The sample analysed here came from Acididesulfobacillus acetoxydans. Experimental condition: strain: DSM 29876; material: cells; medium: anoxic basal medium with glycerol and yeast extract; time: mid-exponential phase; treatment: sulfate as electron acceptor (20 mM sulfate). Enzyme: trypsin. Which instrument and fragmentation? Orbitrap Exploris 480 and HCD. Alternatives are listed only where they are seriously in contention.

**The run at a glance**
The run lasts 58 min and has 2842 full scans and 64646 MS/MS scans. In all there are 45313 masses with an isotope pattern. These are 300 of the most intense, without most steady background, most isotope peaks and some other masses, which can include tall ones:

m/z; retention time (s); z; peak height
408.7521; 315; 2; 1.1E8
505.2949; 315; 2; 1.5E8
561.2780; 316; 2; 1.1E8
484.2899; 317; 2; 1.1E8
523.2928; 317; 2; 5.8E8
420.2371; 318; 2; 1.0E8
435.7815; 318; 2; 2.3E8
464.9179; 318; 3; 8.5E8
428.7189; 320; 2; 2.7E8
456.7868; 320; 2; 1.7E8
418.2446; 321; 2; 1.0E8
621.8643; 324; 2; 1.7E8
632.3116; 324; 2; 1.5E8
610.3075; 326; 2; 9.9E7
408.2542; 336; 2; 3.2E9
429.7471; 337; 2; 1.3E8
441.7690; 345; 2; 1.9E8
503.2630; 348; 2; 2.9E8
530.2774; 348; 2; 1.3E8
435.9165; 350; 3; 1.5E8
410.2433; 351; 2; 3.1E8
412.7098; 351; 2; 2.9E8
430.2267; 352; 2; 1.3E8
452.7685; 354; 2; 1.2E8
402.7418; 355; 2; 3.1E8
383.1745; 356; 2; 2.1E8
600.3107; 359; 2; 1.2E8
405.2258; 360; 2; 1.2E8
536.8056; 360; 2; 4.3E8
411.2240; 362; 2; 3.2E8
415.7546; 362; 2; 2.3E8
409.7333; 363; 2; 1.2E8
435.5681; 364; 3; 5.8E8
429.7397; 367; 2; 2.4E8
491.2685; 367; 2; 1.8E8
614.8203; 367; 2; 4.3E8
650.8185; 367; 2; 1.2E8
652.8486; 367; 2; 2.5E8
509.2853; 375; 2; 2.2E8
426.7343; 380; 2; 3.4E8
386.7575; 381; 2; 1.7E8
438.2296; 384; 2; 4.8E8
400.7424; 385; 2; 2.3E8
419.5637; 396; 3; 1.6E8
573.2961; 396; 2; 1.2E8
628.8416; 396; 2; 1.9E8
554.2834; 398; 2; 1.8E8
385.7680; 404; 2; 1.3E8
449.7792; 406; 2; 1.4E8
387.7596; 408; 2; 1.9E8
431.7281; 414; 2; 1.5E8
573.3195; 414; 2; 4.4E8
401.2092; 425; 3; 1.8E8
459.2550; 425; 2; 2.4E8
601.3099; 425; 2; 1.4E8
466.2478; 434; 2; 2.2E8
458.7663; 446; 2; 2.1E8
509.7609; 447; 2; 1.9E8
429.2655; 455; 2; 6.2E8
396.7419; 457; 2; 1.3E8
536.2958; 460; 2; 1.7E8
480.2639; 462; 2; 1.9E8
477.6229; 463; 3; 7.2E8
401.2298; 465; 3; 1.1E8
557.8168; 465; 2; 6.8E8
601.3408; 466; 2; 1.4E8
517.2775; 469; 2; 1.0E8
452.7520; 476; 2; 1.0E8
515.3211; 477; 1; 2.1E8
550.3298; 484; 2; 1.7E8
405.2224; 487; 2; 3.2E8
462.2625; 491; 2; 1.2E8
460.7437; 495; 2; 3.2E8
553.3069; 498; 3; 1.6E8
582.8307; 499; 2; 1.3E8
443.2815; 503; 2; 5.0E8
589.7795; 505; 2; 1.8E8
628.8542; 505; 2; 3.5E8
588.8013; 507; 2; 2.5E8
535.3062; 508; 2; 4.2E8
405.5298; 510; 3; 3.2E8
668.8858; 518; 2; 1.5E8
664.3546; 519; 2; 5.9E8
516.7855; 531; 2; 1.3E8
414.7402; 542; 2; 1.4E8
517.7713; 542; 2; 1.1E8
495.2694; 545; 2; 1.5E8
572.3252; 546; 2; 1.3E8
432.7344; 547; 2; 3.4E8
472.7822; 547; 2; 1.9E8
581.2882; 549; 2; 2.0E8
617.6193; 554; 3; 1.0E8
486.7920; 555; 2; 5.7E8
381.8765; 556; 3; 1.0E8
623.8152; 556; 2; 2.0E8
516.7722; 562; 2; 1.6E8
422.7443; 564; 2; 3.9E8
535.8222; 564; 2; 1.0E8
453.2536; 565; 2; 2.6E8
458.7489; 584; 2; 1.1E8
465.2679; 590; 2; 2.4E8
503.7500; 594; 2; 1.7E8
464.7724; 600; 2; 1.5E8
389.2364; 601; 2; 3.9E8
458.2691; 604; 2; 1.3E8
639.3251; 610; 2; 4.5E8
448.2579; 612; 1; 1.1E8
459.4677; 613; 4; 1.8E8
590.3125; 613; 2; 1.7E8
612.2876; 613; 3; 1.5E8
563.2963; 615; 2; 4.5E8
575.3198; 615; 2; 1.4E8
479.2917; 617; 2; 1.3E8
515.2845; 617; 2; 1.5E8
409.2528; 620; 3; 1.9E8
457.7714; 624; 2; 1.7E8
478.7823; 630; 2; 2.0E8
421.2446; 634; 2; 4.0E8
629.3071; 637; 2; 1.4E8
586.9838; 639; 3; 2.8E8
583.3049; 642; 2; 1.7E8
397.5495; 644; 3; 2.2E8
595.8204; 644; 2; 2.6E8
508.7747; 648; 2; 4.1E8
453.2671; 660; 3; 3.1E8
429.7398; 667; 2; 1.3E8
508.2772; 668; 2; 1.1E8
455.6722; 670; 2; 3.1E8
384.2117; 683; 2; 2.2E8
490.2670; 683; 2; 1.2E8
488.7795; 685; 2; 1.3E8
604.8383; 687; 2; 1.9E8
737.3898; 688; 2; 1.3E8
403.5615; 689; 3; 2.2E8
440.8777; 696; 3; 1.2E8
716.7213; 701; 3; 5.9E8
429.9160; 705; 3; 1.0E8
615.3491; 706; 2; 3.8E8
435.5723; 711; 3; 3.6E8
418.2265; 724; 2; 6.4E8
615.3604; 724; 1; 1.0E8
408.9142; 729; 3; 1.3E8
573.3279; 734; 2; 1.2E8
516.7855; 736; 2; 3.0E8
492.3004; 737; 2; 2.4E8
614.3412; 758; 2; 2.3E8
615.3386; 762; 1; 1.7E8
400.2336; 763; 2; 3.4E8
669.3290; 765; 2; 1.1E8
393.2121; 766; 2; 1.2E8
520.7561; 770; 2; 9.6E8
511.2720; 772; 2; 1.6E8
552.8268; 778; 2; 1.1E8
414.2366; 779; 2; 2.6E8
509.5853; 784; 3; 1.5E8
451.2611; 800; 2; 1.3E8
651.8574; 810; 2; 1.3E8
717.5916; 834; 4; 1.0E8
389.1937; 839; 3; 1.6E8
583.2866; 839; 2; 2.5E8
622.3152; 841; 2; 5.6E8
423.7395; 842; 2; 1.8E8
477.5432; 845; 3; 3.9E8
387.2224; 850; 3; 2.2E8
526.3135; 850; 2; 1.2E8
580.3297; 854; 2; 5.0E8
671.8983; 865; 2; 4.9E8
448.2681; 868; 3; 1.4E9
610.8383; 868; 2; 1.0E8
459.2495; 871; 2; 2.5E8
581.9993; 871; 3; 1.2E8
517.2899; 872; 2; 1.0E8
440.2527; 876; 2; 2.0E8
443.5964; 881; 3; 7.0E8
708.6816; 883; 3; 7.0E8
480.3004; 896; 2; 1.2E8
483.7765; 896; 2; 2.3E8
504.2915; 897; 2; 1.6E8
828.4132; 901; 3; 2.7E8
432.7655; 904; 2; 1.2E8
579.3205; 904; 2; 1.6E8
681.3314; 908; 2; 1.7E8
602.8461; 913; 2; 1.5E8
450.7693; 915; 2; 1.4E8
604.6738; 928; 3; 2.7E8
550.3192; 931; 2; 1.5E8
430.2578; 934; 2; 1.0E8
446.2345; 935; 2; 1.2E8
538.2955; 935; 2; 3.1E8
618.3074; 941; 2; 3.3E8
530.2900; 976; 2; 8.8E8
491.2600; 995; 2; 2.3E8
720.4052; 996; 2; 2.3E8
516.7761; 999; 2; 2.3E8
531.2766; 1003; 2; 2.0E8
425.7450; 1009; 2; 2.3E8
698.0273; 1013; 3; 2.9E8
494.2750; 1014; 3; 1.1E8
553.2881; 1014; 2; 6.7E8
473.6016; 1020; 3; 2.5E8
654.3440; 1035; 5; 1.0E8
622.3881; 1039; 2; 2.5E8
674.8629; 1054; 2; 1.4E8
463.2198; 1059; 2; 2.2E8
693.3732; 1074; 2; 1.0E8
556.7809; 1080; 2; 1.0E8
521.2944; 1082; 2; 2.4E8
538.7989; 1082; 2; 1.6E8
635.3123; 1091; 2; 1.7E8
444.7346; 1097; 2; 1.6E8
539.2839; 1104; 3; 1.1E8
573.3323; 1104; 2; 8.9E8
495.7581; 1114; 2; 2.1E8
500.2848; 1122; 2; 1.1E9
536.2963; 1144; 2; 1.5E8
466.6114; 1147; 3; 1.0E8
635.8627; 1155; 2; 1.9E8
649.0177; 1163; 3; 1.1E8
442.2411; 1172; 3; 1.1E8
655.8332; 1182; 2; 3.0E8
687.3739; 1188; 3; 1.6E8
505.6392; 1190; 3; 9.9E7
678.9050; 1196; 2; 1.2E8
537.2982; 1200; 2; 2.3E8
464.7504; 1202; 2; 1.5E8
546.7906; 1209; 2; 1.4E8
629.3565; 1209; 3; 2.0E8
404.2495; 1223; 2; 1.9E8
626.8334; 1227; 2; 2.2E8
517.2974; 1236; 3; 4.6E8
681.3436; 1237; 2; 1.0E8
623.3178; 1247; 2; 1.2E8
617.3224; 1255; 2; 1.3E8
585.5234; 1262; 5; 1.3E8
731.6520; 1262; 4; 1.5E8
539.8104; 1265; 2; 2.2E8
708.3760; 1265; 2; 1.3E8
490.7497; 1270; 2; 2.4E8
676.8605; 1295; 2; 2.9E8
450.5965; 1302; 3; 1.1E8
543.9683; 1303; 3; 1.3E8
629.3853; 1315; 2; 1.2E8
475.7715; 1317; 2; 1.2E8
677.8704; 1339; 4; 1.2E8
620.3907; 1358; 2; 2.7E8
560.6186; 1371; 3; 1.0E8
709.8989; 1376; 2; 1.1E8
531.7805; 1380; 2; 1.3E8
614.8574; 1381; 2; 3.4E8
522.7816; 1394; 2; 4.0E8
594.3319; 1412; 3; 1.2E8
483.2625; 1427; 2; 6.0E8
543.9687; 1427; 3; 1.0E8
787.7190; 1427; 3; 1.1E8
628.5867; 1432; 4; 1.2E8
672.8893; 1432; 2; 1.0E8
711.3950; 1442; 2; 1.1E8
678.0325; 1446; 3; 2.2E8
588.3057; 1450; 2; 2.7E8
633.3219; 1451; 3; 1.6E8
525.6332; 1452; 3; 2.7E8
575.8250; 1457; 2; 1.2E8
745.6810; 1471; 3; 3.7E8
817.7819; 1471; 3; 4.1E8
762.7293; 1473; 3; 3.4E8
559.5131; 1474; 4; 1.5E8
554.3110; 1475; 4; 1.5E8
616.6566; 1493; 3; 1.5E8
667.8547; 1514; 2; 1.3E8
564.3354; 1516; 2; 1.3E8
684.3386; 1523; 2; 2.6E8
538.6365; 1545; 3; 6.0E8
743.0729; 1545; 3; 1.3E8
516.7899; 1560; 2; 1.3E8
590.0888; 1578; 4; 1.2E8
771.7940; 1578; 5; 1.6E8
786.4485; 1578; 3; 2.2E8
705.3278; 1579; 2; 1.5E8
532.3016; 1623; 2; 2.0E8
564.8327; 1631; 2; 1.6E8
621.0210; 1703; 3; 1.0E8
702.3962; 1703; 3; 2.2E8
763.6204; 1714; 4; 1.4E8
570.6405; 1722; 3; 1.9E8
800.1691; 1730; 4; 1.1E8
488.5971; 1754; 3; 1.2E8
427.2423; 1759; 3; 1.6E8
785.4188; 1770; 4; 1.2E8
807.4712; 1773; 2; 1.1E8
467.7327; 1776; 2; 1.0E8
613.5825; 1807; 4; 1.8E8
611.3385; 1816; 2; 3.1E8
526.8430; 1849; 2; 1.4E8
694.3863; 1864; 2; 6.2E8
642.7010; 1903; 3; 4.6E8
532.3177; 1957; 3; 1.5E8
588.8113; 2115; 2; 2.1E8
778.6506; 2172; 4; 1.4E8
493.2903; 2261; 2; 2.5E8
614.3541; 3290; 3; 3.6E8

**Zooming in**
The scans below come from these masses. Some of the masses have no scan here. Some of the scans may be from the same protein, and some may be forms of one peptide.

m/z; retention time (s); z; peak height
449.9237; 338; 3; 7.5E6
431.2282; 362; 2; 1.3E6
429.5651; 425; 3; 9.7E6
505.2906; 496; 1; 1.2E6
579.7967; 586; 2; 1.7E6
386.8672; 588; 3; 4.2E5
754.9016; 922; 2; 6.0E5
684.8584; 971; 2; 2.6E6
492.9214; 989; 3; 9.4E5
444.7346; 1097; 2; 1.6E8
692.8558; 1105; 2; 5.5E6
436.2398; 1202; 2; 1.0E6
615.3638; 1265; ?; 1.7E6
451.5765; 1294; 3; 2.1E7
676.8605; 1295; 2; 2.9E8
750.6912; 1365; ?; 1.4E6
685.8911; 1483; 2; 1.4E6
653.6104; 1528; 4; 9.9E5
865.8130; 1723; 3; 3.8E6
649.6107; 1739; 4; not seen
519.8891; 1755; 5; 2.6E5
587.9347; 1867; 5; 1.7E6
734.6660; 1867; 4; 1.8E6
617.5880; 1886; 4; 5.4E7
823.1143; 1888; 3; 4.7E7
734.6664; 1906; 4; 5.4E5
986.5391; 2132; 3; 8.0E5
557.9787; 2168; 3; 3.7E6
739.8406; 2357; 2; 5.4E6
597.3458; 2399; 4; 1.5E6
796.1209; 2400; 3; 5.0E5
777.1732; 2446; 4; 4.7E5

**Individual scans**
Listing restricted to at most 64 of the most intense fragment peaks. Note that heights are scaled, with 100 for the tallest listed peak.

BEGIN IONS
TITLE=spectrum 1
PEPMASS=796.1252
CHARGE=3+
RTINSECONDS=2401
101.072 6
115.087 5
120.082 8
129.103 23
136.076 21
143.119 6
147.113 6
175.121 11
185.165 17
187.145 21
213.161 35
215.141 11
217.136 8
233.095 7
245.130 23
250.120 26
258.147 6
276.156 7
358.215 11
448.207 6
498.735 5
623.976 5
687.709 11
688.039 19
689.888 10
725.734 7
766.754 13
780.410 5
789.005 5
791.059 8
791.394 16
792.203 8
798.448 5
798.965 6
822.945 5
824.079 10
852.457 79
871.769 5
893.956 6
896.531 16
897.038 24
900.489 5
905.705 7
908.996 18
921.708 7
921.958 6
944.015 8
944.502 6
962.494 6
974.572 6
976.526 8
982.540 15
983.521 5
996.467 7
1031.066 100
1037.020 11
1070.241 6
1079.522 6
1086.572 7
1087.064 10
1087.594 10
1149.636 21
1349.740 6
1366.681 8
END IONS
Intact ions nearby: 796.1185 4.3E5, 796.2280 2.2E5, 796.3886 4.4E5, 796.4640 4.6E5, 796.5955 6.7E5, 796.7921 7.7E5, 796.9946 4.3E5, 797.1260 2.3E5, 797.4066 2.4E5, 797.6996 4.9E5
ID: LVIPFLPNNPPRWPEVTAAVR
Conf.: strong, 90%
Matched peaks:
- y1 +R, 175.121
- y12^2+, 689.888
- y15^2+ +PNN, 852.457
- y16^2+ +L, 908.996
- y17^2+ +F, 982.540
- y18^2+ +P, 1031.066
- y18^3+, 687.709
- y19^2+ +I, 1087.594
- b2 +LV, 213.161
- y16-NH3^2+, 900.489
- a2, 185.165
- int IPF, 358.215
- immonium F, 120.082
- y18^3+ 13C, 688.039

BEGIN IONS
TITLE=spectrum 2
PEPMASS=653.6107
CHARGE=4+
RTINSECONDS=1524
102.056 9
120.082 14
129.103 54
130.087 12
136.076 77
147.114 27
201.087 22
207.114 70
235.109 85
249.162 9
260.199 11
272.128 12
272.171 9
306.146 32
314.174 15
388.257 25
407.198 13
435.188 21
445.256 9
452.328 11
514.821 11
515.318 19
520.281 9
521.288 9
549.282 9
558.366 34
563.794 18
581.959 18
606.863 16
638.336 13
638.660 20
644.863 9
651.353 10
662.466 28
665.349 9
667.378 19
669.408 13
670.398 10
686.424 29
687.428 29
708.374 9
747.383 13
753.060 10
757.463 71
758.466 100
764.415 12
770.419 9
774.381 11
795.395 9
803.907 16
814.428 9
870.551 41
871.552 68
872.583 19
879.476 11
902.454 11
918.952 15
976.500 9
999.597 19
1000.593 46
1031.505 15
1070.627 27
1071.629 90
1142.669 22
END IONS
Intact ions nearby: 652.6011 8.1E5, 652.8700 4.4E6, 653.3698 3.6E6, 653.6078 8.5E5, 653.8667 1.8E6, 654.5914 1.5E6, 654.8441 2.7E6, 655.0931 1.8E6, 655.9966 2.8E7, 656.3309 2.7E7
ID: KLLPPIITENYGQW[Oxidation]KYHEIPR
Conf.: weak, 40%
Alternatives: another sequence or form - weak, 60%
Matched peaks:
- y2 +PR, 272.171
- y5 +HEI, 651.353
- y6 +Y, 814.428
- y10^2+, 665.349
- y12^2+ +NY, 803.907
- y14^2+ +TE, 918.952
- y18^3+, 753.060
- b4, 452.328
- b6 +PI, 662.466
- b12^2+, 670.398
- y8-H2O^2+, 563.794
- y12-NH3^2+, 795.395
- immonium E, 102.056
- immonium Y, 136.076

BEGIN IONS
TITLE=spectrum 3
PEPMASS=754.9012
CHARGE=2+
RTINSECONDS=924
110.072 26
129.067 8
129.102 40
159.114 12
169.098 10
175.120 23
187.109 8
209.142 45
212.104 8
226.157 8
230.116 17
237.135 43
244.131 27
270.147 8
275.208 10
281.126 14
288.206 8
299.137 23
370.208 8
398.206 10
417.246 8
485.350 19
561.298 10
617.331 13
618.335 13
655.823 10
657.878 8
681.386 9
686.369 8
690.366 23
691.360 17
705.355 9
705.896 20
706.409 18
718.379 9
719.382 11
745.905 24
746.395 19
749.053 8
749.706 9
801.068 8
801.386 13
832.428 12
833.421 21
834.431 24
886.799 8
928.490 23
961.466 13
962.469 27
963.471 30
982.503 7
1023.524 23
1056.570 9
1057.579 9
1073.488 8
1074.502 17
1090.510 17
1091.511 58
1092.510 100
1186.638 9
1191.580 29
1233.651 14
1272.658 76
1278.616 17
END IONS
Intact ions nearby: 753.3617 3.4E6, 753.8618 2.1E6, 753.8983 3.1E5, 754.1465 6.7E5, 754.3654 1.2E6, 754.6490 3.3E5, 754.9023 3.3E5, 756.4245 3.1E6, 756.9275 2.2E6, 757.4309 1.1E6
ID: HVSEKGYALYSVR
Conf.: very strong, 99%
Matched peaks:
- y1 +R, 175.120
- y8, 928.490
- y9 +K, 1056.570
- y11 +SE, 1272.658
- y12^2+ +V, 686.369
- b2 +HV, 237.135
- b7, 801.386
- a2, 209.142
- immonium H, 110.072
- y9 13C, 1057.579

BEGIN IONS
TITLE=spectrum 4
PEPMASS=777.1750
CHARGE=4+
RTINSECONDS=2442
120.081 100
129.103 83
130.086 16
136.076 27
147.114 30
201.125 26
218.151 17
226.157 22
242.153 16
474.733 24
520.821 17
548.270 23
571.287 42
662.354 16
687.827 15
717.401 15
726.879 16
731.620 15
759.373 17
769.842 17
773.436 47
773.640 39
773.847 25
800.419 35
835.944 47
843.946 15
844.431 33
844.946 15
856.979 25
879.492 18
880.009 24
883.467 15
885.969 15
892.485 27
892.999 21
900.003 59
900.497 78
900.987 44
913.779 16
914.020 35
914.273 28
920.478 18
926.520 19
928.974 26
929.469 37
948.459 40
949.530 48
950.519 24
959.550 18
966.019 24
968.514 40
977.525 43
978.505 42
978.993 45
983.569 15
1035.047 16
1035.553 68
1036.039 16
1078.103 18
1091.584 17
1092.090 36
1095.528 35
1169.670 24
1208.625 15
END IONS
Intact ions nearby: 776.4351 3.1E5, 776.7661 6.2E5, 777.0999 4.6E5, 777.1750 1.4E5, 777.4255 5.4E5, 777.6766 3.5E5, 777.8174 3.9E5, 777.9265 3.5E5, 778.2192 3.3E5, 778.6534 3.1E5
ID: FTSRNNVEFLVSDEAKVEPLIKELEAK
Conf.: strong, 90%
Matched peaks:
- y1 +K, 147.114
- y2 +A, 218.151
- y6, 717.401
- y9^2+ +PLI, 520.821
- y10 +E, 1169.670
- y16^2+, 900.003
- y17^2+ +V, 949.530
- b8, 948.459
- b8^2+, 474.733
- b9 +F, 1095.528
- b9^2+, 548.270
- b10 +L, 1208.625
- b24^3+, 920.478
- y1-H2O, 129.103
- y1-NH3, 130.086
- y2-NH3, 201.125
- immonium F, 120.081
- y16^2+ 13C, 900.497

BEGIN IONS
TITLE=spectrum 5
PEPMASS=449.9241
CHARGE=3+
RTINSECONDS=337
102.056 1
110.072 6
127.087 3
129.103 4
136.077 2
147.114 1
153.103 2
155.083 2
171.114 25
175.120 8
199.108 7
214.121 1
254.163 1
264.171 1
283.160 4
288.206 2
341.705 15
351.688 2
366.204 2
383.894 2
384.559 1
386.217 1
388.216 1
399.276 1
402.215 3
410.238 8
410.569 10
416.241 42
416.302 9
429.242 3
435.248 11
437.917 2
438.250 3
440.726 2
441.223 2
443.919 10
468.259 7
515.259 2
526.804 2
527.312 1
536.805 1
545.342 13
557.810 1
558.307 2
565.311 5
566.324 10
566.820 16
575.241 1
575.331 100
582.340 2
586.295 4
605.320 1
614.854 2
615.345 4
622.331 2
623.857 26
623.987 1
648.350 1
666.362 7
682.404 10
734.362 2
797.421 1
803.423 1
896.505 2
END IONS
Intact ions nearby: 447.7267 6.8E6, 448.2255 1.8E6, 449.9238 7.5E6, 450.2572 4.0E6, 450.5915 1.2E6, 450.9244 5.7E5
ID: TPPRVDHEKIR
Conf.: very strong, 99%
Matched peaks:
- y1 +R, 175.120
- y2 +I, 288.206
- y3 +K, 416.302
- y4 +E, 545.342
- y5 +H, 682.404
- y5^2+, 341.705
- y6 +D, 797.421
- y7 +V, 896.505
- y8^2+ +R, 526.804
- y9^2+ +P, 575.331
- y10^2+ +P, 623.857
- y10^3+, 416.241
- b2 +TP, 199.108
- b6, 666.362
- b7 +H, 803.423
- b7^2+, 402.215
- y3-NH3, 399.276
- y4-H2O^2+, 264.171
- y9-H2O^2+, 566.324
- y9-NH3^2+, 566.820
- y10-H2O^2+, 614.854
- y10-NH3^2+, 615.345
- b6-H2O, 648.350
- a2, 171.114
- p-H2O^3+, 443.919
- int PR, 254.163
- int PRVD, 468.259
- int PPRVD, 565.311
- int PRVDH, 605.320
- int PRVDHE, 734.362
- immonium E, 102.056
- immonium H, 110.072

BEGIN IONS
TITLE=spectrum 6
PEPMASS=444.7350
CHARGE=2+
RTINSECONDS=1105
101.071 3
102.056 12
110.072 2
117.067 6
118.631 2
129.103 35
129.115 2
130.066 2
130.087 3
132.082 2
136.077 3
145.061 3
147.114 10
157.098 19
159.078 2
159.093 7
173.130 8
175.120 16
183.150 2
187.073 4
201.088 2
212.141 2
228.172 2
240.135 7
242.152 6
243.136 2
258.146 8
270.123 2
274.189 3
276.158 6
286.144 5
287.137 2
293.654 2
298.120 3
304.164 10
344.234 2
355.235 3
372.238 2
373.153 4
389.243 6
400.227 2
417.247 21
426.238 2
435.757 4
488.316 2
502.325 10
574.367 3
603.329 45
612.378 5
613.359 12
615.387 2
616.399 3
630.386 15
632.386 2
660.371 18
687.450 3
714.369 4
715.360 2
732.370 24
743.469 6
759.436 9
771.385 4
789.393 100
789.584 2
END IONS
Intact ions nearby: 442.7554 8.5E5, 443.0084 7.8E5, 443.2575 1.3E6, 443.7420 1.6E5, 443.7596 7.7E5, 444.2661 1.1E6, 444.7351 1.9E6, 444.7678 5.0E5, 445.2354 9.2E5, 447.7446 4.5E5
ID: VGEWIER
Conf.: very strong, 99%
Matched peaks:
- y1 +R, 175.120
- y2 +E, 304.164
- y3 +I, 417.247
- y4 +W, 603.329
- y5 +E, 732.370
- y6 +G, 789.393
- b2 +VG, 157.098
- b3 +E, 286.144
- y2-NH3, 287.137
- y3-NH3, 400.227
- y4-NH3^2+, 293.654
- y5-H2O, 714.369
- y6-H2O, 771.385
- a2, 129.103
- a3, 258.146
- int GE-CO, 159.078
- int GE, 187.073
- int IE, 243.136
- int GEW, 373.153
- immonium E, 102.056
- immonium R, 129.115
- immonium W, 159.093
Further peaks fit a co-eluting peptide: GSIQLLEK (2+), giving b2 145.061, y1 147.114, y2 276.158, y3 389.243, y4 502.325, b6 612.378, y5 630.386, y6 743.469

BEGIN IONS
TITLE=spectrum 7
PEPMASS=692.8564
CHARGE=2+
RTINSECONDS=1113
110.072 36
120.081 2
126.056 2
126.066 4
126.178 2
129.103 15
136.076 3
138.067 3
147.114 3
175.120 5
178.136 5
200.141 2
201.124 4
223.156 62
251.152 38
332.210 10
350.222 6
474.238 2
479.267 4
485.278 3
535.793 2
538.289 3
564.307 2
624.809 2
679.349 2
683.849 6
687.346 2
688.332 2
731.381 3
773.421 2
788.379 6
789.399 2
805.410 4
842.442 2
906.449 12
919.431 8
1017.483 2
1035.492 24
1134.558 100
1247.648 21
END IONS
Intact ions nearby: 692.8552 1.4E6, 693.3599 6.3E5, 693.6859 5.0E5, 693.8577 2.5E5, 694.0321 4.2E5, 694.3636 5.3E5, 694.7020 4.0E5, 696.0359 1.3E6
ID: HIVETW[Dioxidation]LNNAR
Conf.: strong, 85%
Alternatives: another sequence or form - very weak, 15%
Matched peaks:
- y1 +R, 175.120
- y7, 906.449
- y8 +E, 1035.492
- y9 +V, 1134.558
- y10 +I, 1247.648
- b2 +HI, 251.152
- b3 +V, 350.222
- b4 +E, 479.267
- y6-NH3, 788.379
- y8-H2O, 1017.483
- b3-H2O, 332.210
- a2, 223.156
- p-H2O^2+, 683.849
- immonium H, 110.072

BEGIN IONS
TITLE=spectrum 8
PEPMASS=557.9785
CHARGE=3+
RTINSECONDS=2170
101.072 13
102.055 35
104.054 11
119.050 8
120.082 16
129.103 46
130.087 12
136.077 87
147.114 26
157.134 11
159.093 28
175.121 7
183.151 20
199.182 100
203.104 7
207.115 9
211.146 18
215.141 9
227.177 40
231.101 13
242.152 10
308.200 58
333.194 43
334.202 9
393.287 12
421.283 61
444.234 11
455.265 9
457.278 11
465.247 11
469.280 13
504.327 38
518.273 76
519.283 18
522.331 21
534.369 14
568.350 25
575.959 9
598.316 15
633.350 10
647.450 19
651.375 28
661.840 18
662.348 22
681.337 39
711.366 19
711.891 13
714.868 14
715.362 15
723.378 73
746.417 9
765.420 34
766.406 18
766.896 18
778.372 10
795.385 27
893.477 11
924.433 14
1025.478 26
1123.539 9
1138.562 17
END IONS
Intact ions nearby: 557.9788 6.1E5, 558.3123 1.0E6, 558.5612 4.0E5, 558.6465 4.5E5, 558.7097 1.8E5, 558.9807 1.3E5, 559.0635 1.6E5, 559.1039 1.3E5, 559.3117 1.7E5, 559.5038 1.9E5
ID: LLPPIITENYGQWK
Conf.: very strong, 99%
Matched peaks:
- y1 +K, 147.114
- y2 +W, 333.194
- y4 +GQ, 518.273
- y5 +Y, 681.337
- y6 +N, 795.385
- y7 +E, 924.433
- y8 +T, 1025.478
- y9 +I, 1138.562
- y12^2+ +PPI, 723.378
- b2 +LL, 227.177
- b4 +PP, 421.283
- b5 +I, 534.369
- b6 +I, 647.450
- y1-H2O, 129.103
- y1-NH3, 130.087
- y3-NH3, 444.234
- y12-NH3^2+, 714.868
- a2, 199.182
- a4, 393.287
- int LP-CO, 183.151
- int TE-CO, 203.104
- int LP, 211.146
- int IT, 215.141
- int TE, 231.101
- int LPP, 308.200
- int PPIIT, 522.331
- int PPIITE, 651.375
- immonium Q, 101.072
- immonium E, 102.055
- immonium Y, 136.077
- immonium W, 159.093
Further peaks fit a co-eluting peptide: LAGGVAVIQVGAATETEMKEKK (4+), giving b3 242.152, b6 469.280, b7 568.350, y7 893.477

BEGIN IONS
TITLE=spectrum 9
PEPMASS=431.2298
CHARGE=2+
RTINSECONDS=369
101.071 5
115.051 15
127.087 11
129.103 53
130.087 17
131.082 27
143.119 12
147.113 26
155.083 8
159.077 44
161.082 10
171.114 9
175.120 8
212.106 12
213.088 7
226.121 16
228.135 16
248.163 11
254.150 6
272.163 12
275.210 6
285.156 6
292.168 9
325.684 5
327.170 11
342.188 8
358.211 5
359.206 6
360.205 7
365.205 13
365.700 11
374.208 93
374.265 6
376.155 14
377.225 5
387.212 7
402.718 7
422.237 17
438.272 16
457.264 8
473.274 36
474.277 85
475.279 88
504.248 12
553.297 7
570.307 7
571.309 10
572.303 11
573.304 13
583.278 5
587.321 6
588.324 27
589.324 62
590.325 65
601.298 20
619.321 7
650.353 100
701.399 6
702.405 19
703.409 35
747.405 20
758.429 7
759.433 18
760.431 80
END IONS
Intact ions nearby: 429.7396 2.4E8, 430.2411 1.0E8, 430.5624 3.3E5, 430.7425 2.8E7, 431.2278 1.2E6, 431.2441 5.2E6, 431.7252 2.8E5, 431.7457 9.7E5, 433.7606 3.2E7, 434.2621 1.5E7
ID: GGPPDYKK
Conf.: very strong, 99%
Matched peaks:
- y1 +K, 147.113
- y2 +K, 275.210
- y3 +Y, 438.272
- y4 +D, 553.297
- y5 +P, 650.353
- y5^2+, 325.684
- y6 +P, 747.405
- y6^2+, 374.208
- y7^2+ +G, 402.718
- b2 +GG, 115.051
- b3 +P, 212.106
- y1-H2O, 129.103
- y1-NH3, 130.087
- y6-H2O^2+, 365.205
- y6-NH3^2+, 365.700
- int PDY, 376.155
- int PDYK, 504.248
- int PPDYK, 601.298

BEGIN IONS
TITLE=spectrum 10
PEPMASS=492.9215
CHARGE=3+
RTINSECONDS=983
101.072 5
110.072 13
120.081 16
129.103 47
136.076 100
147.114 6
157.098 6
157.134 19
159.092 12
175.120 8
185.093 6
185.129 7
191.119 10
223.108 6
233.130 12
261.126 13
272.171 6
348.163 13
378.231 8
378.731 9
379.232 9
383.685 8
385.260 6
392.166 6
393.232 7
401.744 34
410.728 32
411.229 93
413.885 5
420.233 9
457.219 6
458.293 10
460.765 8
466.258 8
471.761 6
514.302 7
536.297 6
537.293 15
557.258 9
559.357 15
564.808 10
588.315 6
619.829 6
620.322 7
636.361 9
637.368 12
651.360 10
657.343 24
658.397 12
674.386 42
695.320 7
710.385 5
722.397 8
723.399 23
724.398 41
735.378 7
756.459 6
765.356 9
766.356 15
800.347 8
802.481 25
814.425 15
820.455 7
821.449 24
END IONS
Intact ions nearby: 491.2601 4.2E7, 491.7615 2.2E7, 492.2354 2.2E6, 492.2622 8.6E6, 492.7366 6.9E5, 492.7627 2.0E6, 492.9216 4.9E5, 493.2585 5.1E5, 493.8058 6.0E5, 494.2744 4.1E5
ID: YGQWKYHEIPR
Conf.: very strong, 99%
Matched peaks:
- y1 +R, 175.120
- y2 +P, 272.171
- y3 +I, 385.260
- y4 +E, 514.302
- y5 +H, 651.360
- y6 +Y, 814.425
- y7^2+ +K, 471.761
- y8^2+ +W, 564.808
- y10^2+ +GQ, 657.343
- y9-H2O^2+, 619.829
- y9-NH3^2+, 620.322
- immonium Q, 101.072
- immonium H, 110.072
- immonium Y, 136.076
- immonium W, 159.092

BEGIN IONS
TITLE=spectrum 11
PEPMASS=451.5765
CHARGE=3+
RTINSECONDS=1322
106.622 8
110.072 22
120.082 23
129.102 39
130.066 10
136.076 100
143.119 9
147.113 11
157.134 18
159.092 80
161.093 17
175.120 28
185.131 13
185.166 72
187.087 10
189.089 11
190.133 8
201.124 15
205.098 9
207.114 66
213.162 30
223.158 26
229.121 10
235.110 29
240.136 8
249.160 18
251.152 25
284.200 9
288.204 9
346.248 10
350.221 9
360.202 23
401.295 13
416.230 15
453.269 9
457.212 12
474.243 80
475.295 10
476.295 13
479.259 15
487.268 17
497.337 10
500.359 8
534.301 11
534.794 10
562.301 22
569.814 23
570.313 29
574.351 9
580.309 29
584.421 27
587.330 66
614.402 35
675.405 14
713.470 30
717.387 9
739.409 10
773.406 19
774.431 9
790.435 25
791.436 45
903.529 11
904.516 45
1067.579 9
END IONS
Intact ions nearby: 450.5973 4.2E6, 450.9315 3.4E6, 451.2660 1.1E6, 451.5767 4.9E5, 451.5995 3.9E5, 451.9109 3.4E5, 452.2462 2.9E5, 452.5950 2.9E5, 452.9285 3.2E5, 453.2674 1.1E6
Compared with scan 7, the neutral mass is about 31.99 Da lighter. The peaks in common include that scan's b2, b3, b4 and y1.
ID: HIVETWLNNAR
Conf.: very strong, 99%
Matched peaks:
- y1 +R, 175.120
- y3 +NA, 360.202
- y4 +N, 474.243
- y5 +L, 587.330
- y6 +W, 773.406
- b2 +HI, 251.152
- b3 +V, 350.221
- b4 +E, 479.259
- b4^2+, 240.136
- b5 +T, 580.309
- y4-NH3, 457.212
- y5-NH3, 570.313
- b5-H2O, 562.301
- a2, 223.158
- immonium H, 110.072
- immonium W, 159.092
Further peaks fit a co-eluting peptide: VLAYLDTVEKAK (3+), giving y1 147.113, b2 213.162, b3 284.200, y3 346.248, y6 675.405, y7 790.435

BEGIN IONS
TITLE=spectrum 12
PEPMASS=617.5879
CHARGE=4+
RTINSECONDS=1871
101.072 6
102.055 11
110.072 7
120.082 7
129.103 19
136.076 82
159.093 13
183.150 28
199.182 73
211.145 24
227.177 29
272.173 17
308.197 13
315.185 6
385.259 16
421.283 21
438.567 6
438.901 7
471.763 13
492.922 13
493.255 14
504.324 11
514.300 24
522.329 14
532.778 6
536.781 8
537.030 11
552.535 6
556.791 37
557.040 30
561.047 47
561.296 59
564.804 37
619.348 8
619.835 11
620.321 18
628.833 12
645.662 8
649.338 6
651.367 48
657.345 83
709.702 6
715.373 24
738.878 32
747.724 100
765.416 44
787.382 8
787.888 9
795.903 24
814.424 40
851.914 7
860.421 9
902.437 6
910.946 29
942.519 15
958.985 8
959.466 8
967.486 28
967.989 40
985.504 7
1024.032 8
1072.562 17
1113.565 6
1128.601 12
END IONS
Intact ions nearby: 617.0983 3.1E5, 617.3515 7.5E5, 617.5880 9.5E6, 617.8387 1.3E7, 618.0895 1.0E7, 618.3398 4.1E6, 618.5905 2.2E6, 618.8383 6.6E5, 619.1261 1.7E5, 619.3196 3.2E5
Against scan 8, this peptide measures about 795.41 Da heavier. The peaks in common include that scan's b2 and b4. Moved by the same mass: scan 8's y1 to 942.519 (y7 here), y2 to 1128.601 (y8 here).
ID: LLPPIITENYGQWKYHEIPR
Conf.: very strong, 99%
Matched peaks:
- y2 +PR, 272.173
- y3 +I, 385.259
- y4 +E, 514.300
- y5 +H, 651.367
- y6 +Y, 814.424
- y7 +K, 942.519
- y7^2+, 471.763
- y8 +W, 1128.601
- y8^2+, 564.804
- y9^2+ +Q, 628.833
- y10^2+ +G, 657.345
- y10^3+, 438.567
- y11^2+ +Y, 738.878
- y11^3+, 492.922
- y12^2+ +N, 795.903
- y13^2+ +E, 860.421
- y14^2+ +T, 910.946
- y15^2+ +I, 967.486
- y16^2+ +I, 1024.032
- y17^2+ +P, 1072.562
- y17^3+, 715.373
- y17^4+, 536.781
- y18^3+ +P, 747.724
- y18^4+, 561.047
- b2 +LL, 227.177
- b4 +PP, 421.283
- y9-H2O^2+, 619.835
- y9-NH3^2+, 620.321
- y12-NH3^2+, 787.382
- y13-NH3^2+, 851.914
- y14-NH3^2+, 902.437
- a2, 199.182
- int LP-CO, 183.150
- int LP, 211.145
- int LPP, 308.197
- int WK, 315.185
- int PPIIT, 522.329
- immonium Q, 101.072
- immonium E, 102.055
- immonium H, 110.072
- immonium Y, 136.076
- immonium W, 159.093
- y10^3+ 13C, 438.901
- y11^3+ 13C, 493.255
- y17^4+ 13C, 537.030
- y18^4+ 13C, 561.296
- y12-NH3^2+ 13C, 787.888
- y15^2+ 13C, 967.989

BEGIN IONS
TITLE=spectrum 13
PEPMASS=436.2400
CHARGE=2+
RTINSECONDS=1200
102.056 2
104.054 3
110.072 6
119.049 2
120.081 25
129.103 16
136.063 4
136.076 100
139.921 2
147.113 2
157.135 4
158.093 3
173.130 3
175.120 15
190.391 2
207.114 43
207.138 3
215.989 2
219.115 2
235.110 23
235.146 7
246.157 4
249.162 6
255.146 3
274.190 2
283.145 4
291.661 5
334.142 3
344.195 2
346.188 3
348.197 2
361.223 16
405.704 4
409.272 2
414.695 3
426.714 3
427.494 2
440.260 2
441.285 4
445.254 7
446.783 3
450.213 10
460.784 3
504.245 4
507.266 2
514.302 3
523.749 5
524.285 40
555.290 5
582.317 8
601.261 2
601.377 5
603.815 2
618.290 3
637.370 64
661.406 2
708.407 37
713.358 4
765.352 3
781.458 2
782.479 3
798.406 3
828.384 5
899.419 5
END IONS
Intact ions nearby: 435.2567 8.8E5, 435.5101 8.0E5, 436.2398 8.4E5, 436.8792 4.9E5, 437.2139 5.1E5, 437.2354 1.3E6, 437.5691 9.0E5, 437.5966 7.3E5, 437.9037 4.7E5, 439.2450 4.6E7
ID: YALYSVR
Conf.: very strong, 99%
Matched peaks:
- y1 +R, 175.120
- y2 +V, 274.190
- y3 +S, 361.223
- y4 +Y, 524.285
- y5 +L, 637.370
- y6 +A, 708.407
- b2 +YA, 235.110
- b3 +L, 348.197
- y1-NH3, 158.093
- y3-NH3, 344.195
- y4-NH3, 507.266
- a2, 207.114
- immonium Y, 136.076

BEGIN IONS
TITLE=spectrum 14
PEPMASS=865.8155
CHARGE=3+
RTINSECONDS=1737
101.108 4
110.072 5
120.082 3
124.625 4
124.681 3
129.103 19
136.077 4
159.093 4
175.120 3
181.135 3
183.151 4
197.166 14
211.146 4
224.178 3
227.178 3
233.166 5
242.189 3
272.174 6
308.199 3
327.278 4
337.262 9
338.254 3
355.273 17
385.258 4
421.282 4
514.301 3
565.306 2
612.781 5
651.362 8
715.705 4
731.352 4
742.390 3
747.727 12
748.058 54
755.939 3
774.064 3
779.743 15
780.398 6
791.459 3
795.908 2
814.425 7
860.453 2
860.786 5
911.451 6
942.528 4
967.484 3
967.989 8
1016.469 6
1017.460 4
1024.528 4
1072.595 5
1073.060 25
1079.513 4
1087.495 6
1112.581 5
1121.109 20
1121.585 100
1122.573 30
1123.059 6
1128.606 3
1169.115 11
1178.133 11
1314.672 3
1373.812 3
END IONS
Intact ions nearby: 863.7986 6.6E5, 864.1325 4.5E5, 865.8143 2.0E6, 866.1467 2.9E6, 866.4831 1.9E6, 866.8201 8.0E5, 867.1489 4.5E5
Compared with scan 12, this peptide measures about 128.10 Da heavier. Shared peaks include scan 12's y4, y5, y6, y7, y8, y12^2+, y15^2+ and y18^3+. Moved by the same mass: scan 12's b2 to 355.273 (b3 here).
ID: KLLPPIITENYGQWKYHEIPR
Conf.: very strong, 99%
Matched peaks:
- y1 +R, 175.120
- y2 +P, 272.174
- y3 +I, 385.258
- y4 +E, 514.301
- y5 +H, 651.362
- y6 +Y, 814.425
- y7 +K, 942.528
- y8 +W, 1128.606
- y12^2+, 795.908
- y15^2+ +ITE, 967.484
- y18^3+ +PPI, 747.727
- b2 +KL, 242.189
- b3 +L, 355.273
- y18-NH3^2+, 1112.581
- y19-NH3^2+, 1169.115
- b2-H2O, 224.178
- b3-H2O, 337.262
- a1, 101.108
- a3, 327.278
- int LPP, 308.199
- int LLPP, 421.282
- immonium H, 110.072
- immonium Y, 136.077
- immonium W, 159.093

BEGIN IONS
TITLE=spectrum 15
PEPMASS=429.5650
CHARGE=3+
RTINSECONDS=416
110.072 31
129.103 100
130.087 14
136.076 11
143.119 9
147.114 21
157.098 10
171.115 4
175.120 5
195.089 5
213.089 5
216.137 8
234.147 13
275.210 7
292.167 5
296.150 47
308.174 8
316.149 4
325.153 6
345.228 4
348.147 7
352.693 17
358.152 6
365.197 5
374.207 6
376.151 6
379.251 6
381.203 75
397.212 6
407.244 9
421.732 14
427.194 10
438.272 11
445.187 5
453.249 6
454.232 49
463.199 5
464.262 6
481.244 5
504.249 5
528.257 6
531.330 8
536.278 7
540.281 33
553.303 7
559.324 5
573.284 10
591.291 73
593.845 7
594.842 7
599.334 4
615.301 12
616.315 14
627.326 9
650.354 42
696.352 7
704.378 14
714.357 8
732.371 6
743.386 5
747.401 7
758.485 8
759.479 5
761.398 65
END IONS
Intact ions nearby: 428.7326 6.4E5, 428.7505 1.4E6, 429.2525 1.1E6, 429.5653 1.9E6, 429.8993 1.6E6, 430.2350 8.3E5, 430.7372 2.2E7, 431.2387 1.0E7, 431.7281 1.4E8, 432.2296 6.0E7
Compared with scan 9, the neutral mass is about 425.23 Da heavier. Recurring here: scan 9's y1, y2, y3, y4, y5, y6 and y6^2+. Shifted by that mass: that scan's b2 to 540.281 (b6 here).
ID: SKID[Dehydrated]GGPPDYKK
Conf.: strong, 85%
Alternatives: another sequence or form - very weak, 15%
Matched peaks:
- y1 +K, 147.114
- y2 +K, 275.210
- y3 +Y, 438.272
- y4 +D, 553.303
- y5 +P, 650.354
- y6 +P, 747.401
- y6^2+, 374.207
- y10^2+, 536.278
- b2 +SK, 216.137
- b6, 540.281
- y1-H2O, 129.103
- y1-NH3, 130.087
- y6-H2O^2+, 365.197
- immonium Y, 136.076

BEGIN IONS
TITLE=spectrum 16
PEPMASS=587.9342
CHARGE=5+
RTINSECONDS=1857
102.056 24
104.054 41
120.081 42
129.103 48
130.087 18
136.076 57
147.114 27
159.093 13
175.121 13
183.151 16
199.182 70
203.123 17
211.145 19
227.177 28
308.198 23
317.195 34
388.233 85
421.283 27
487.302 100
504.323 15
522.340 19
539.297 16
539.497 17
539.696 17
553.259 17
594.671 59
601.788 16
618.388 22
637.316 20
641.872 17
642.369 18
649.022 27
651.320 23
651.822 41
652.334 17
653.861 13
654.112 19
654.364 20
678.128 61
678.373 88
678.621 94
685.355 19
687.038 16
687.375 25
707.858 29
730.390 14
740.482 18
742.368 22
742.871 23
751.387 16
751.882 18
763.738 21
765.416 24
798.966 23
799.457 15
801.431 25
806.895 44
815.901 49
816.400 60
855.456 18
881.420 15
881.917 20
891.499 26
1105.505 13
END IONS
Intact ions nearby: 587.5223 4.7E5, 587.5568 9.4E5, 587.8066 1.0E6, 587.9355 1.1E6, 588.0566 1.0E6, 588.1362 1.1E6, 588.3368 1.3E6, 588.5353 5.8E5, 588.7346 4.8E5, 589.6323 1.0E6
Compared with scan 12, the neutral mass is about 468.31 Da heavier. The peaks in common include scan 12's b2 and b4. Moved by the same mass, divided by the ion's charge: that scan's y2 to 740.482 (y7 here), y8^2+ to 798.966 (y13^2+ here), y10^2+ to 891.499 (y15^2+ here), y10^3+ to 594.671 (y15^3+ here), y11^3+ to 649.022 (y16^3+ here).
ID: LLPPIITENYGQWKYHEIPRAGVLK
Conf.: strong, 90%
Matched peaks:
- y1 +K, 147.114
- y7, 740.482
- y11^2+, 641.872
- y13^2+ +WK, 798.966
- y15^2+ +GQ, 891.499
- y15^3+, 594.671
- y16^3+ +Y, 649.022
- y17^3+ +N, 687.038
- y19^3+ +TE, 763.738
- y20^3+ +I, 801.431
- b2 +LL, 227.177
- b4 +PP, 421.283
- y1-H2O, 129.103
- y1-NH3, 130.087
- a2, 199.182
- int LPP, 308.198
- immonium E, 102.056
- immonium Y, 136.076
- immonium W, 159.093
- y11^2+ 13C, 642.369
- y17^3+ 13C, 687.375
Further peaks fit a co-eluting peptide: MVNIAMHGHNPVLSEMVVAAAR (4+), giving y1 175.121, y3 317.195, y4 388.233, y5 487.302, b10 1105.505

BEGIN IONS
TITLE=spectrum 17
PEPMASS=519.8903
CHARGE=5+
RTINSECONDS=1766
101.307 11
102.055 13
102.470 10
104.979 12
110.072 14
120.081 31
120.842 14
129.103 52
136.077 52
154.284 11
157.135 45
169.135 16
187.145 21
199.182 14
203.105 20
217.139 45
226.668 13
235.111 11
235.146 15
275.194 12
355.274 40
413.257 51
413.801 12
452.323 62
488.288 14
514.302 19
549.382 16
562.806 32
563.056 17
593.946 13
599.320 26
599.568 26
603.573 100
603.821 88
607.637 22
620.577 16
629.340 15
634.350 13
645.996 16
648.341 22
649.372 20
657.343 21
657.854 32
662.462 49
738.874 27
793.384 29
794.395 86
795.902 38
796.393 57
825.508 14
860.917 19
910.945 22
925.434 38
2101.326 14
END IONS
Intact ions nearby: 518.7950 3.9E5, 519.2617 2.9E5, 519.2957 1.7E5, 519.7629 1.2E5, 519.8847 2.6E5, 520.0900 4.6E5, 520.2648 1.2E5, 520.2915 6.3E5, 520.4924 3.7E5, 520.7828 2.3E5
The same neutral mass as scan 14, in a different charge state and at about the same time. Recurring here: scan 14's b3, y4 and y12^2+.
ID: KLLPPIITENYGQWKYHEIPR
Conf.: strong, 90%
Matched peaks:
- y4, 514.302
- y10^2+, 657.343
- y11^2+ +Y, 738.874
- y12^2+ +N, 795.902
- y14^2+ +TE, 910.945
- y14^3+, 607.637
- b3 +KLL, 355.274
- b4 +P, 452.323
- b4^2+, 226.668
- b5 +P, 549.382
- b5^2+, 275.194
- b6 +I, 662.462
- y10-H2O^2+, 648.341
- b3-H2O^2+, 169.135
- immonium E, 102.055
- immonium H, 110.072
- immonium Y, 136.077

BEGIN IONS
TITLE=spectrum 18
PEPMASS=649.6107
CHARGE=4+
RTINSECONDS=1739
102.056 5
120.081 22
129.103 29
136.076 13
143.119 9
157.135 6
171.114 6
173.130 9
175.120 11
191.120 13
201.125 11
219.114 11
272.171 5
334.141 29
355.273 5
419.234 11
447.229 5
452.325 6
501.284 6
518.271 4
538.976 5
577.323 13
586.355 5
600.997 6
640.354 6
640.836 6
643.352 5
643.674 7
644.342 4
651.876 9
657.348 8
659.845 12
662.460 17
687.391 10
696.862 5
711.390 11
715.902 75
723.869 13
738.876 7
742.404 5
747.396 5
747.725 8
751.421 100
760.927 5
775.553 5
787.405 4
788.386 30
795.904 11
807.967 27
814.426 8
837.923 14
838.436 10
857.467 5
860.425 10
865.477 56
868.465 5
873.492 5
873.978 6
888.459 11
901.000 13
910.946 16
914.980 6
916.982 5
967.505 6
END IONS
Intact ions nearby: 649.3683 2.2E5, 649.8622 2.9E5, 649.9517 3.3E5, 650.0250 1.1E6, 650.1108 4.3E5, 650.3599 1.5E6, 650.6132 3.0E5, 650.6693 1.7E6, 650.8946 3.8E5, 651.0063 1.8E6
The same neutral mass as scan 17, at another charge and at about the same time. Recurring here: that scan's b3, b4, b6, y10^2+, y11^2+, y12^2+ and y14^2+.
ID: KLLPPIITENYGQWKYHEIPR
Conf.: very strong, 99%
Matched peaks:
- y1 +R, 175.120
- y2 +P, 272.171
- y6, 814.426
- y10^2+, 657.348
- y11^2+ +Y, 738.876
- y12^2+ +N, 795.904
- y13^2+ +E, 860.425
- y14^2+ +T, 910.946
- y15^2+ +I, 967.505
- y18^3+ +PPI, 747.725
- b3 +KLL, 355.273
- b4 +P, 452.325
- b6 +PI, 662.460
- b7 +I, 775.553
- immonium E, 102.056
- immonium Y, 136.076

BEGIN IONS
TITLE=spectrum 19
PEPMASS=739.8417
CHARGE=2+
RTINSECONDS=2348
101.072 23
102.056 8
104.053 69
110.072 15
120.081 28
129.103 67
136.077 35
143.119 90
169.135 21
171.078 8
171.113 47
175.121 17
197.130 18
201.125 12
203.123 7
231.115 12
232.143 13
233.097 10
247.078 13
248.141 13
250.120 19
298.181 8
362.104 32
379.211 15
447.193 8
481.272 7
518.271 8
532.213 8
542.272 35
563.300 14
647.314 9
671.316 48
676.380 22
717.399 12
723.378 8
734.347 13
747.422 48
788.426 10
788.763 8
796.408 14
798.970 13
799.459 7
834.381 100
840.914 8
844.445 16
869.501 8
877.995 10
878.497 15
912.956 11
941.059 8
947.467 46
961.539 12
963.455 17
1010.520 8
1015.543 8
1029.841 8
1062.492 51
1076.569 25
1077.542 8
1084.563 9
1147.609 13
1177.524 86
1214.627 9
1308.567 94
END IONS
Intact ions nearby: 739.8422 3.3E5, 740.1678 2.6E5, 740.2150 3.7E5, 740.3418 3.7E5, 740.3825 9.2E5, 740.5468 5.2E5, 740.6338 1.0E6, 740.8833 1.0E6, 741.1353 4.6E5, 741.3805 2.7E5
ID: AVMDDLYEYFGR
Conf.: very strong, 99%
Matched peaks:
- y1 +R, 175.121
- y2 +G, 232.143
- y3 +F, 379.211
- y4 +Y, 542.272
- y5 +E, 671.316
- y6 +Y, 834.381
- y7 +L, 947.467
- y8 +D, 1062.492
- y9 +D, 1177.524
- y10 +M, 1308.567
- b2 +AV, 171.113
- b5 +MDD, 532.213
- a2, 143.119
- int MD, 247.078
- int MDD, 362.104
- immonium E, 102.056
- immonium M, 104.053
- immonium F, 120.081
- immonium Y, 136.077

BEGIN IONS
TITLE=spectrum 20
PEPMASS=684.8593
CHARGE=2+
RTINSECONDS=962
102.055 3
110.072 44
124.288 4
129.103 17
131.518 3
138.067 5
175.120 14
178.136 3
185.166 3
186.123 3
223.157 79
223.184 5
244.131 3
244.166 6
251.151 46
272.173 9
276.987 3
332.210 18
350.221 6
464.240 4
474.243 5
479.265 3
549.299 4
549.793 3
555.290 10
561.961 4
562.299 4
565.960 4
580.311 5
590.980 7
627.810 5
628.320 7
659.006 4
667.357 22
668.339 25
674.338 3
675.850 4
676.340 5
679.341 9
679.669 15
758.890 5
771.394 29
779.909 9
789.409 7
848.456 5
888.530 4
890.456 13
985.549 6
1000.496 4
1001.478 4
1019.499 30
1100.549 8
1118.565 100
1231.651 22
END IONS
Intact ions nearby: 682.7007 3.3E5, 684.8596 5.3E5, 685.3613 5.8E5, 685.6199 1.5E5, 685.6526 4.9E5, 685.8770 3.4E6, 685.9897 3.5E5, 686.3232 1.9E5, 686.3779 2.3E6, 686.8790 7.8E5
Against scan 11, this peptide measures about 16.00 Da heavier. Recurring here: that scan's b2, b3, b4, b5, y1 and y4. Moved by the same mass: scan 11's y6 to 789.409.
ID: HIVETW[Oxidation]LNNAR
Conf.: moderate, 75%
Alternatives: another sequence or form - very weak, 25%
Matched peaks:
- y1 +R, 175.120
- y4 +NNA, 474.243
- y6 +W[Oxidation]L, 789.409
- y7 +T, 890.456
- y8 +E, 1019.499
- y9 +V, 1118.565
- y10 +I, 1231.651
- b2 +HI, 251.151
- b3 +V, 350.221
- b4 +E, 479.265
- b5 +T, 580.311
- y8-H2O, 1001.478
- y9-H2O, 1100.549
- b3-H2O, 332.210
- b5-H2O, 562.299
- a2, 223.157
- p-H2O^2+, 675.850
- p-NH3^2+, 676.340
- immonium E, 102.055
- immonium H, 110.072

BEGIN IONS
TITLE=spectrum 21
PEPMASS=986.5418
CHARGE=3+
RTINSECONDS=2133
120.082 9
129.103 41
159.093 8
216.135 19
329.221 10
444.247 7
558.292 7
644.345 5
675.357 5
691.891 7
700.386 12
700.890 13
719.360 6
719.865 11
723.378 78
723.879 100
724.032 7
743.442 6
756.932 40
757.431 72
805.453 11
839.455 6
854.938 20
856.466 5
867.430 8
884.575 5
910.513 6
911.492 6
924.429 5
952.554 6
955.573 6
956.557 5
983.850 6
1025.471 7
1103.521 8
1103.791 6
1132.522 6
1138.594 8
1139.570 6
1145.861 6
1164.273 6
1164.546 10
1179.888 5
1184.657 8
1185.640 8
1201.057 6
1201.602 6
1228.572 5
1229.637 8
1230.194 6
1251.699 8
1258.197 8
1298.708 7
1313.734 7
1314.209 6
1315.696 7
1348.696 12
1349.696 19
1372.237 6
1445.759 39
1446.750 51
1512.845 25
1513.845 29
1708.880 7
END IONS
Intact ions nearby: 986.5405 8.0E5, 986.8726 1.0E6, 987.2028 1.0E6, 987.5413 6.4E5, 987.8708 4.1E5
Against scan 8, this peptide measures about 1285.69 Da heavier. The peaks in common include that scan's y7, y8 and y12^2+. Shifted by that mass: scan 8's b2 to 1512.845 (b14 here).
ID: SKIDGGPPDYKKLLPPIITENYGQWK
Conf.: strong, 90%
Matched peaks:
- y7, 924.429
- y8 +T, 1025.471
- y11 +PII, 1348.696
- y12 +P, 1445.759
- y12^2+, 723.378
- b2 +SK, 216.135
- b3 +I, 329.221
- b4 +D, 444.247
- b6 +GG, 558.292
- b9 +PPD, 867.430
- b13^2+, 700.386
- b14 +L, 1512.845
- b14^2+, 756.932
- b15^2+ +P, 805.453
- b17^2+ +PI, 910.513
- y1-H2O, 129.103
- immonium W, 159.093
- b13^2+ 13C, 700.890
- y12^2+ 13C, 723.879
- b14^2+ 13C, 757.431
- y11 13C, 1349.696
- y12 13C, 1446.750
- b14 13C, 1513.845

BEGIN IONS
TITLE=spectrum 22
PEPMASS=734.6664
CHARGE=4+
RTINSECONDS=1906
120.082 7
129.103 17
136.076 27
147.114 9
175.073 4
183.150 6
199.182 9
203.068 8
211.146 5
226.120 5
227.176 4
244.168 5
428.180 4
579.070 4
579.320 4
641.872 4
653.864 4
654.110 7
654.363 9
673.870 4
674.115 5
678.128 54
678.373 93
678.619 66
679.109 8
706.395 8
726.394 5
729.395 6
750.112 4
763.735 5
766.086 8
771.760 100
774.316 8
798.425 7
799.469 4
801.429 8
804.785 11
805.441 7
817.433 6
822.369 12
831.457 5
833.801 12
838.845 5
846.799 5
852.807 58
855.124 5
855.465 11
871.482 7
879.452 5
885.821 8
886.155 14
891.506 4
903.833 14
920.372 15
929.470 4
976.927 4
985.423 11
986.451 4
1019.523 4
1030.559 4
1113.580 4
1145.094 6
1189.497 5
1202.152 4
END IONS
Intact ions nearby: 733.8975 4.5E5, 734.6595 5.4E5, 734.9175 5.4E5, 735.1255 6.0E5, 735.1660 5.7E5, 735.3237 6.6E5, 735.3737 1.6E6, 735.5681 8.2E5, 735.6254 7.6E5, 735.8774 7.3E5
The same neutral mass as scan 16, at another charge. Shared peaks include that scan's b2, y1, y11^2+, y15^2+, y19^3+ and y20^3+.
ID: LLPPIITENYGQWKYHEIPRAGVLK
Conf.: strong, 90%
Matched peaks:
- y1 +K, 147.114
- y5^2+, 244.168
- y11^2+, 641.872
- y15^2+, 891.506
- y19^2+, 1145.094
- y19^3+, 763.735
- y20^3+ +I, 801.429
- y22^3+ +PI, 871.482
- y22^4+, 653.864
- y23^3+ +P, 903.833
- y23^4+, 678.128
- y24^4+ +L, 706.395
- b2 +LL, 227.176
- y1-H2O, 129.103
- a2, 199.182
- immonium Y, 136.076
- y22^4+ 13C, 654.110
- y22^4+ 13C2, 654.363
- y23^4+ 13C, 678.373
- y23^4+ 13C2, 678.619

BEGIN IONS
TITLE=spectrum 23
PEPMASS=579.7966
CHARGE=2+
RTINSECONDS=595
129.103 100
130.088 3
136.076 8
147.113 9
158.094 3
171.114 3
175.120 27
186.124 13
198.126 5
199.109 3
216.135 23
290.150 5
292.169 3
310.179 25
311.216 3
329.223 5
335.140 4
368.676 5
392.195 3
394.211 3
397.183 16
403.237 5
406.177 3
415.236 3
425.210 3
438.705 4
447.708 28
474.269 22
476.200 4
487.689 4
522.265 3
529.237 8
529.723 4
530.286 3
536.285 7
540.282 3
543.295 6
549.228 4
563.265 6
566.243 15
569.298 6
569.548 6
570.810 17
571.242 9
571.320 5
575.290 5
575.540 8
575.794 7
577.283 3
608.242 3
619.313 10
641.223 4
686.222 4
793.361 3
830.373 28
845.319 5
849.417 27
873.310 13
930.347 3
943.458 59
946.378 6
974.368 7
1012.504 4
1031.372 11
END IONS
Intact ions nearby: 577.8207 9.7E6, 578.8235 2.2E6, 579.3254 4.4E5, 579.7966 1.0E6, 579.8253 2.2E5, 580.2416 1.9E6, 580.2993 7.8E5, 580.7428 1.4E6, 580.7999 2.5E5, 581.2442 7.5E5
Compared with scan 15, the neutral mass is about 128.09 Da lighter. Shared peaks include scan 15's b2, b6 and y1. Moved by the same mass: that scan's y3 to 310.179 (y2 here), y4 to 425.210 (y3 here), y5 to 522.265 (y4 here), y6 to 619.313 (y5 here).
ID: SKID[Dehydrated]GGPPDYK
Conf.: strong, 85%
Alternatives: another sequence or form - very weak, 15%
Matched peaks:
- y1 +K, 147.113
- y2 +Y, 310.179
- y3 +D, 425.210
- y4 +P, 522.265
- y5 +P, 619.313
- y8 +D[Dehydrated]GG, 830.373
- y9 +I, 943.458
- y10^2+ +K, 536.285
- b2 +SK, 216.135
- b3 +I, 329.223
- b6 +D[Dehydrated]GG, 540.282
- b9 +PPD, 849.417
- y1-H2O, 129.103
- y1-NH3, 130.088
- y2-H2O, 292.169
- b2-H2O, 198.126
- b2-NH3, 199.109
- b3-H2O, 311.216
- immonium Y, 136.076

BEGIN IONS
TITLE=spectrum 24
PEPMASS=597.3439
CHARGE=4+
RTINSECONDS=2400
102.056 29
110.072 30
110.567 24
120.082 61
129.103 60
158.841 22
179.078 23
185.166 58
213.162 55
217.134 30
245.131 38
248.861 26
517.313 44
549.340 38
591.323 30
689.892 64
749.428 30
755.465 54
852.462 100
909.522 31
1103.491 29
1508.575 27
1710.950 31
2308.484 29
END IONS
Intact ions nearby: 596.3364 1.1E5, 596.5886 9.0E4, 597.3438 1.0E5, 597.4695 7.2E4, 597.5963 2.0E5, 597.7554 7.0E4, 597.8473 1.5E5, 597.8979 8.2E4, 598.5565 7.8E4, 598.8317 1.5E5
Same neutral mass as scan 1, at another charge and at about the same time. The peaks in common include scan 1's b2, y12^2+ and y15^2+.
ID: LVIPFLPNNPPRWPEVTAAVR
Conf.: weak, 60%
Alternatives: another sequence or form - weak, 40%
Matched peaks:
- y5, 517.313
- y12^2+, 689.892
- y15^2+ +PNN, 852.462
- b2 +LV, 213.162
- a2, 185.166
- immonium E, 102.056
- immonium F, 120.082

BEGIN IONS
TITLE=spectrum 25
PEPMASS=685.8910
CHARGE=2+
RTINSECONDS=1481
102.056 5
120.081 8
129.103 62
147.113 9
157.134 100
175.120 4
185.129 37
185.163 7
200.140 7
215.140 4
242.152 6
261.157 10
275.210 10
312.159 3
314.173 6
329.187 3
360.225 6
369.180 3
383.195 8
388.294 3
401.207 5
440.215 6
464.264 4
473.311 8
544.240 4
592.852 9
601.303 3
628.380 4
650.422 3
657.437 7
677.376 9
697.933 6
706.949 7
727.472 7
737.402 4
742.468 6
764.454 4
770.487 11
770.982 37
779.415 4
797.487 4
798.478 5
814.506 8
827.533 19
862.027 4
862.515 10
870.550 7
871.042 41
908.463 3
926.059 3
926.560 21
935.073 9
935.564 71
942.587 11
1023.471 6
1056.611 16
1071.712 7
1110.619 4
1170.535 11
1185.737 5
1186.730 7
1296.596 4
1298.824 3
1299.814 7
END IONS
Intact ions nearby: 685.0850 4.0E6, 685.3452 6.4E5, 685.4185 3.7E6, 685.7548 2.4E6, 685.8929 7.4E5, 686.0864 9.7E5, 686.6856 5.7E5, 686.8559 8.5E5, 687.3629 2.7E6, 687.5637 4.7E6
ID: DAKNDGIAILVGGK
Conf.: strong, 90%
Matched peaks:
- y1 +K, 147.113
- y3 +GG, 261.157
- y4 +V, 360.225
- y5 +L, 473.311
- y7 +AI, 657.437
- y9 +GI, 827.533
- y11 +ND, 1056.611
- y12^2+ +K, 592.852
- y13^2+ +A, 628.380
- b5, 544.240
- b11, 1110.619
- y1-H2O, 129.103
- p-NH3^2+, 677.376

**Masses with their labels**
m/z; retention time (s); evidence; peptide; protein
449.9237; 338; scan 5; TPPRVDHEKIR; Sulfite reductase (NADPH) (A0A8S0X3E4)
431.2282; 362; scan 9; GGPPDYKK; Sulfite reductase (NADPH) (A0A8S0X3E4)
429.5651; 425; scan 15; SKID[Dehydrated]GGPPDYKK; Sulfite reductase (NADPH) (A0A8S0X3E4)
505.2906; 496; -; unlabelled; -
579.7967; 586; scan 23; SKID[Dehydrated]GGPPDYK; Sulfite reductase (NADPH) (A0A8S0X3E4)
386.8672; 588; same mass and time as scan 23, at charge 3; SKID[Dehydrated]GGPPDYK; Sulfite reductase (NADPH) (A0A8S0X3E4)
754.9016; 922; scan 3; HVSEKGYALYSVR; Sulfite reductase (NADPH) (A0A8S0X3E4)
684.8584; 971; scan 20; HIVETW[Oxidation]LNNAR (uncertain); Sulfite reductase (NADPH) (A0A8S0X3E4), if the peptide is right
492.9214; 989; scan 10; YGQWKYHEIPR; Sulfite reductase (NADPH) (A0A8S0X3E4)
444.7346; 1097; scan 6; VGEWIER; Sulfite reductase (NADPH) (A0A8S0X3E4)
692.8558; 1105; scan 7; HIVETW[Dioxidation]LNNAR; Sulfite reductase (NADPH) (A0A8S0X3E4)
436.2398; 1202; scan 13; YALYSVR; Sulfite reductase (NADPH) (A0A8S0X3E4)
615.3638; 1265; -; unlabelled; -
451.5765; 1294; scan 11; HIVETWLNNAR; Sulfite reductase (NADPH) (A0A8S0X3E4)
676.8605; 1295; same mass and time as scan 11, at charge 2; HIVETWLNNAR; Sulfite reductase (NADPH) (A0A8S0X3E4)
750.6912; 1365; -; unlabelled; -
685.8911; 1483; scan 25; DAKNDGIAILVGGK; Sulfite reductase (NADPH) (A0A8S0X3E4)
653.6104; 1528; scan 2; KLLPPIITENYGQW[Oxidation]KYHEIPR (only a guess); Sulfite reductase (NADPH) (A0A8S0X3E4), if the peptide is right
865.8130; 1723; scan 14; KLLPPIITENYGQWKYHEIPR; Sulfite reductase (NADPH) (A0A8S0X3E4)
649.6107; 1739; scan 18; KLLPPIITENYGQWKYHEIPR; Sulfite reductase (NADPH) (A0A8S0X3E4)
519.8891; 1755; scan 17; KLLPPIITENYGQWKYHEIPR; Sulfite reductase (NADPH) (A0A8S0X3E4)
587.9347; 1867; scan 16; LLPPIITENYGQWKYHEIPRAGVLK; Sulfite reductase (NADPH) (A0A8S0X3E4)
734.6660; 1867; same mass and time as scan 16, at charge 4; LLPPIITENYGQWKYHEIPRAGVLK; Sulfite reductase (NADPH) (A0A8S0X3E4)
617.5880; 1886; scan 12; LLPPIITENYGQWKYHEIPR; Sulfite reductase (NADPH) (A0A8S0X3E4)
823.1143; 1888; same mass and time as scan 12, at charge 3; LLPPIITENYGQWKYHEIPR; Sulfite reductase (NADPH) (A0A8S0X3E4)
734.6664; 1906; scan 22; LLPPIITENYGQWKYHEIPRAGVLK; Sulfite reductase (NADPH) (A0A8S0X3E4)
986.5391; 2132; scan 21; SKIDGGPPDYKKLLPPIITENYGQWK; Sulfite reductase (NADPH) (A0A8S0X3E4)
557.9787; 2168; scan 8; LLPPIITENYGQWK; Sulfite reductase (NADPH) (A0A8S0X3E4)
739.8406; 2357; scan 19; AVMDDLYEYFGR; Sulfite reductase (NADPH) (A0A8S0X3E4)
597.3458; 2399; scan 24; LVIPFLPNNPPRWPEVTAAVR (uncertain); Sulfite reductase (NADPH) (A0A8S0X3E4), if the peptide is right
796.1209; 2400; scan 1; LVIPFLPNNPPRWPEVTAAVR; Sulfite reductase (NADPH) (A0A8S0X3E4)
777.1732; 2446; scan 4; FTSRNNVEFLVSDEAKVEPLIKELEAK; Sulfite reductase (NADPH) (A0A8S0X3E4)

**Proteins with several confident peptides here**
- Scans 1, 3, 4, 5, 6, 7, 8, 9, 10, 11, 12, 13, 14, 15, 16, 17, 18, 19, 21, 22, 23 and 25: 18 peptides of Sulfite reductase (NADPH) (DEACI_0669, A0A8S0X3E4). These scans cover residues 2-51, 80-106, 142-153, 187-197, 247-260, 273-304 and 309-315 of its 352 residues. Scans 2, 20 and 24 may belong here too.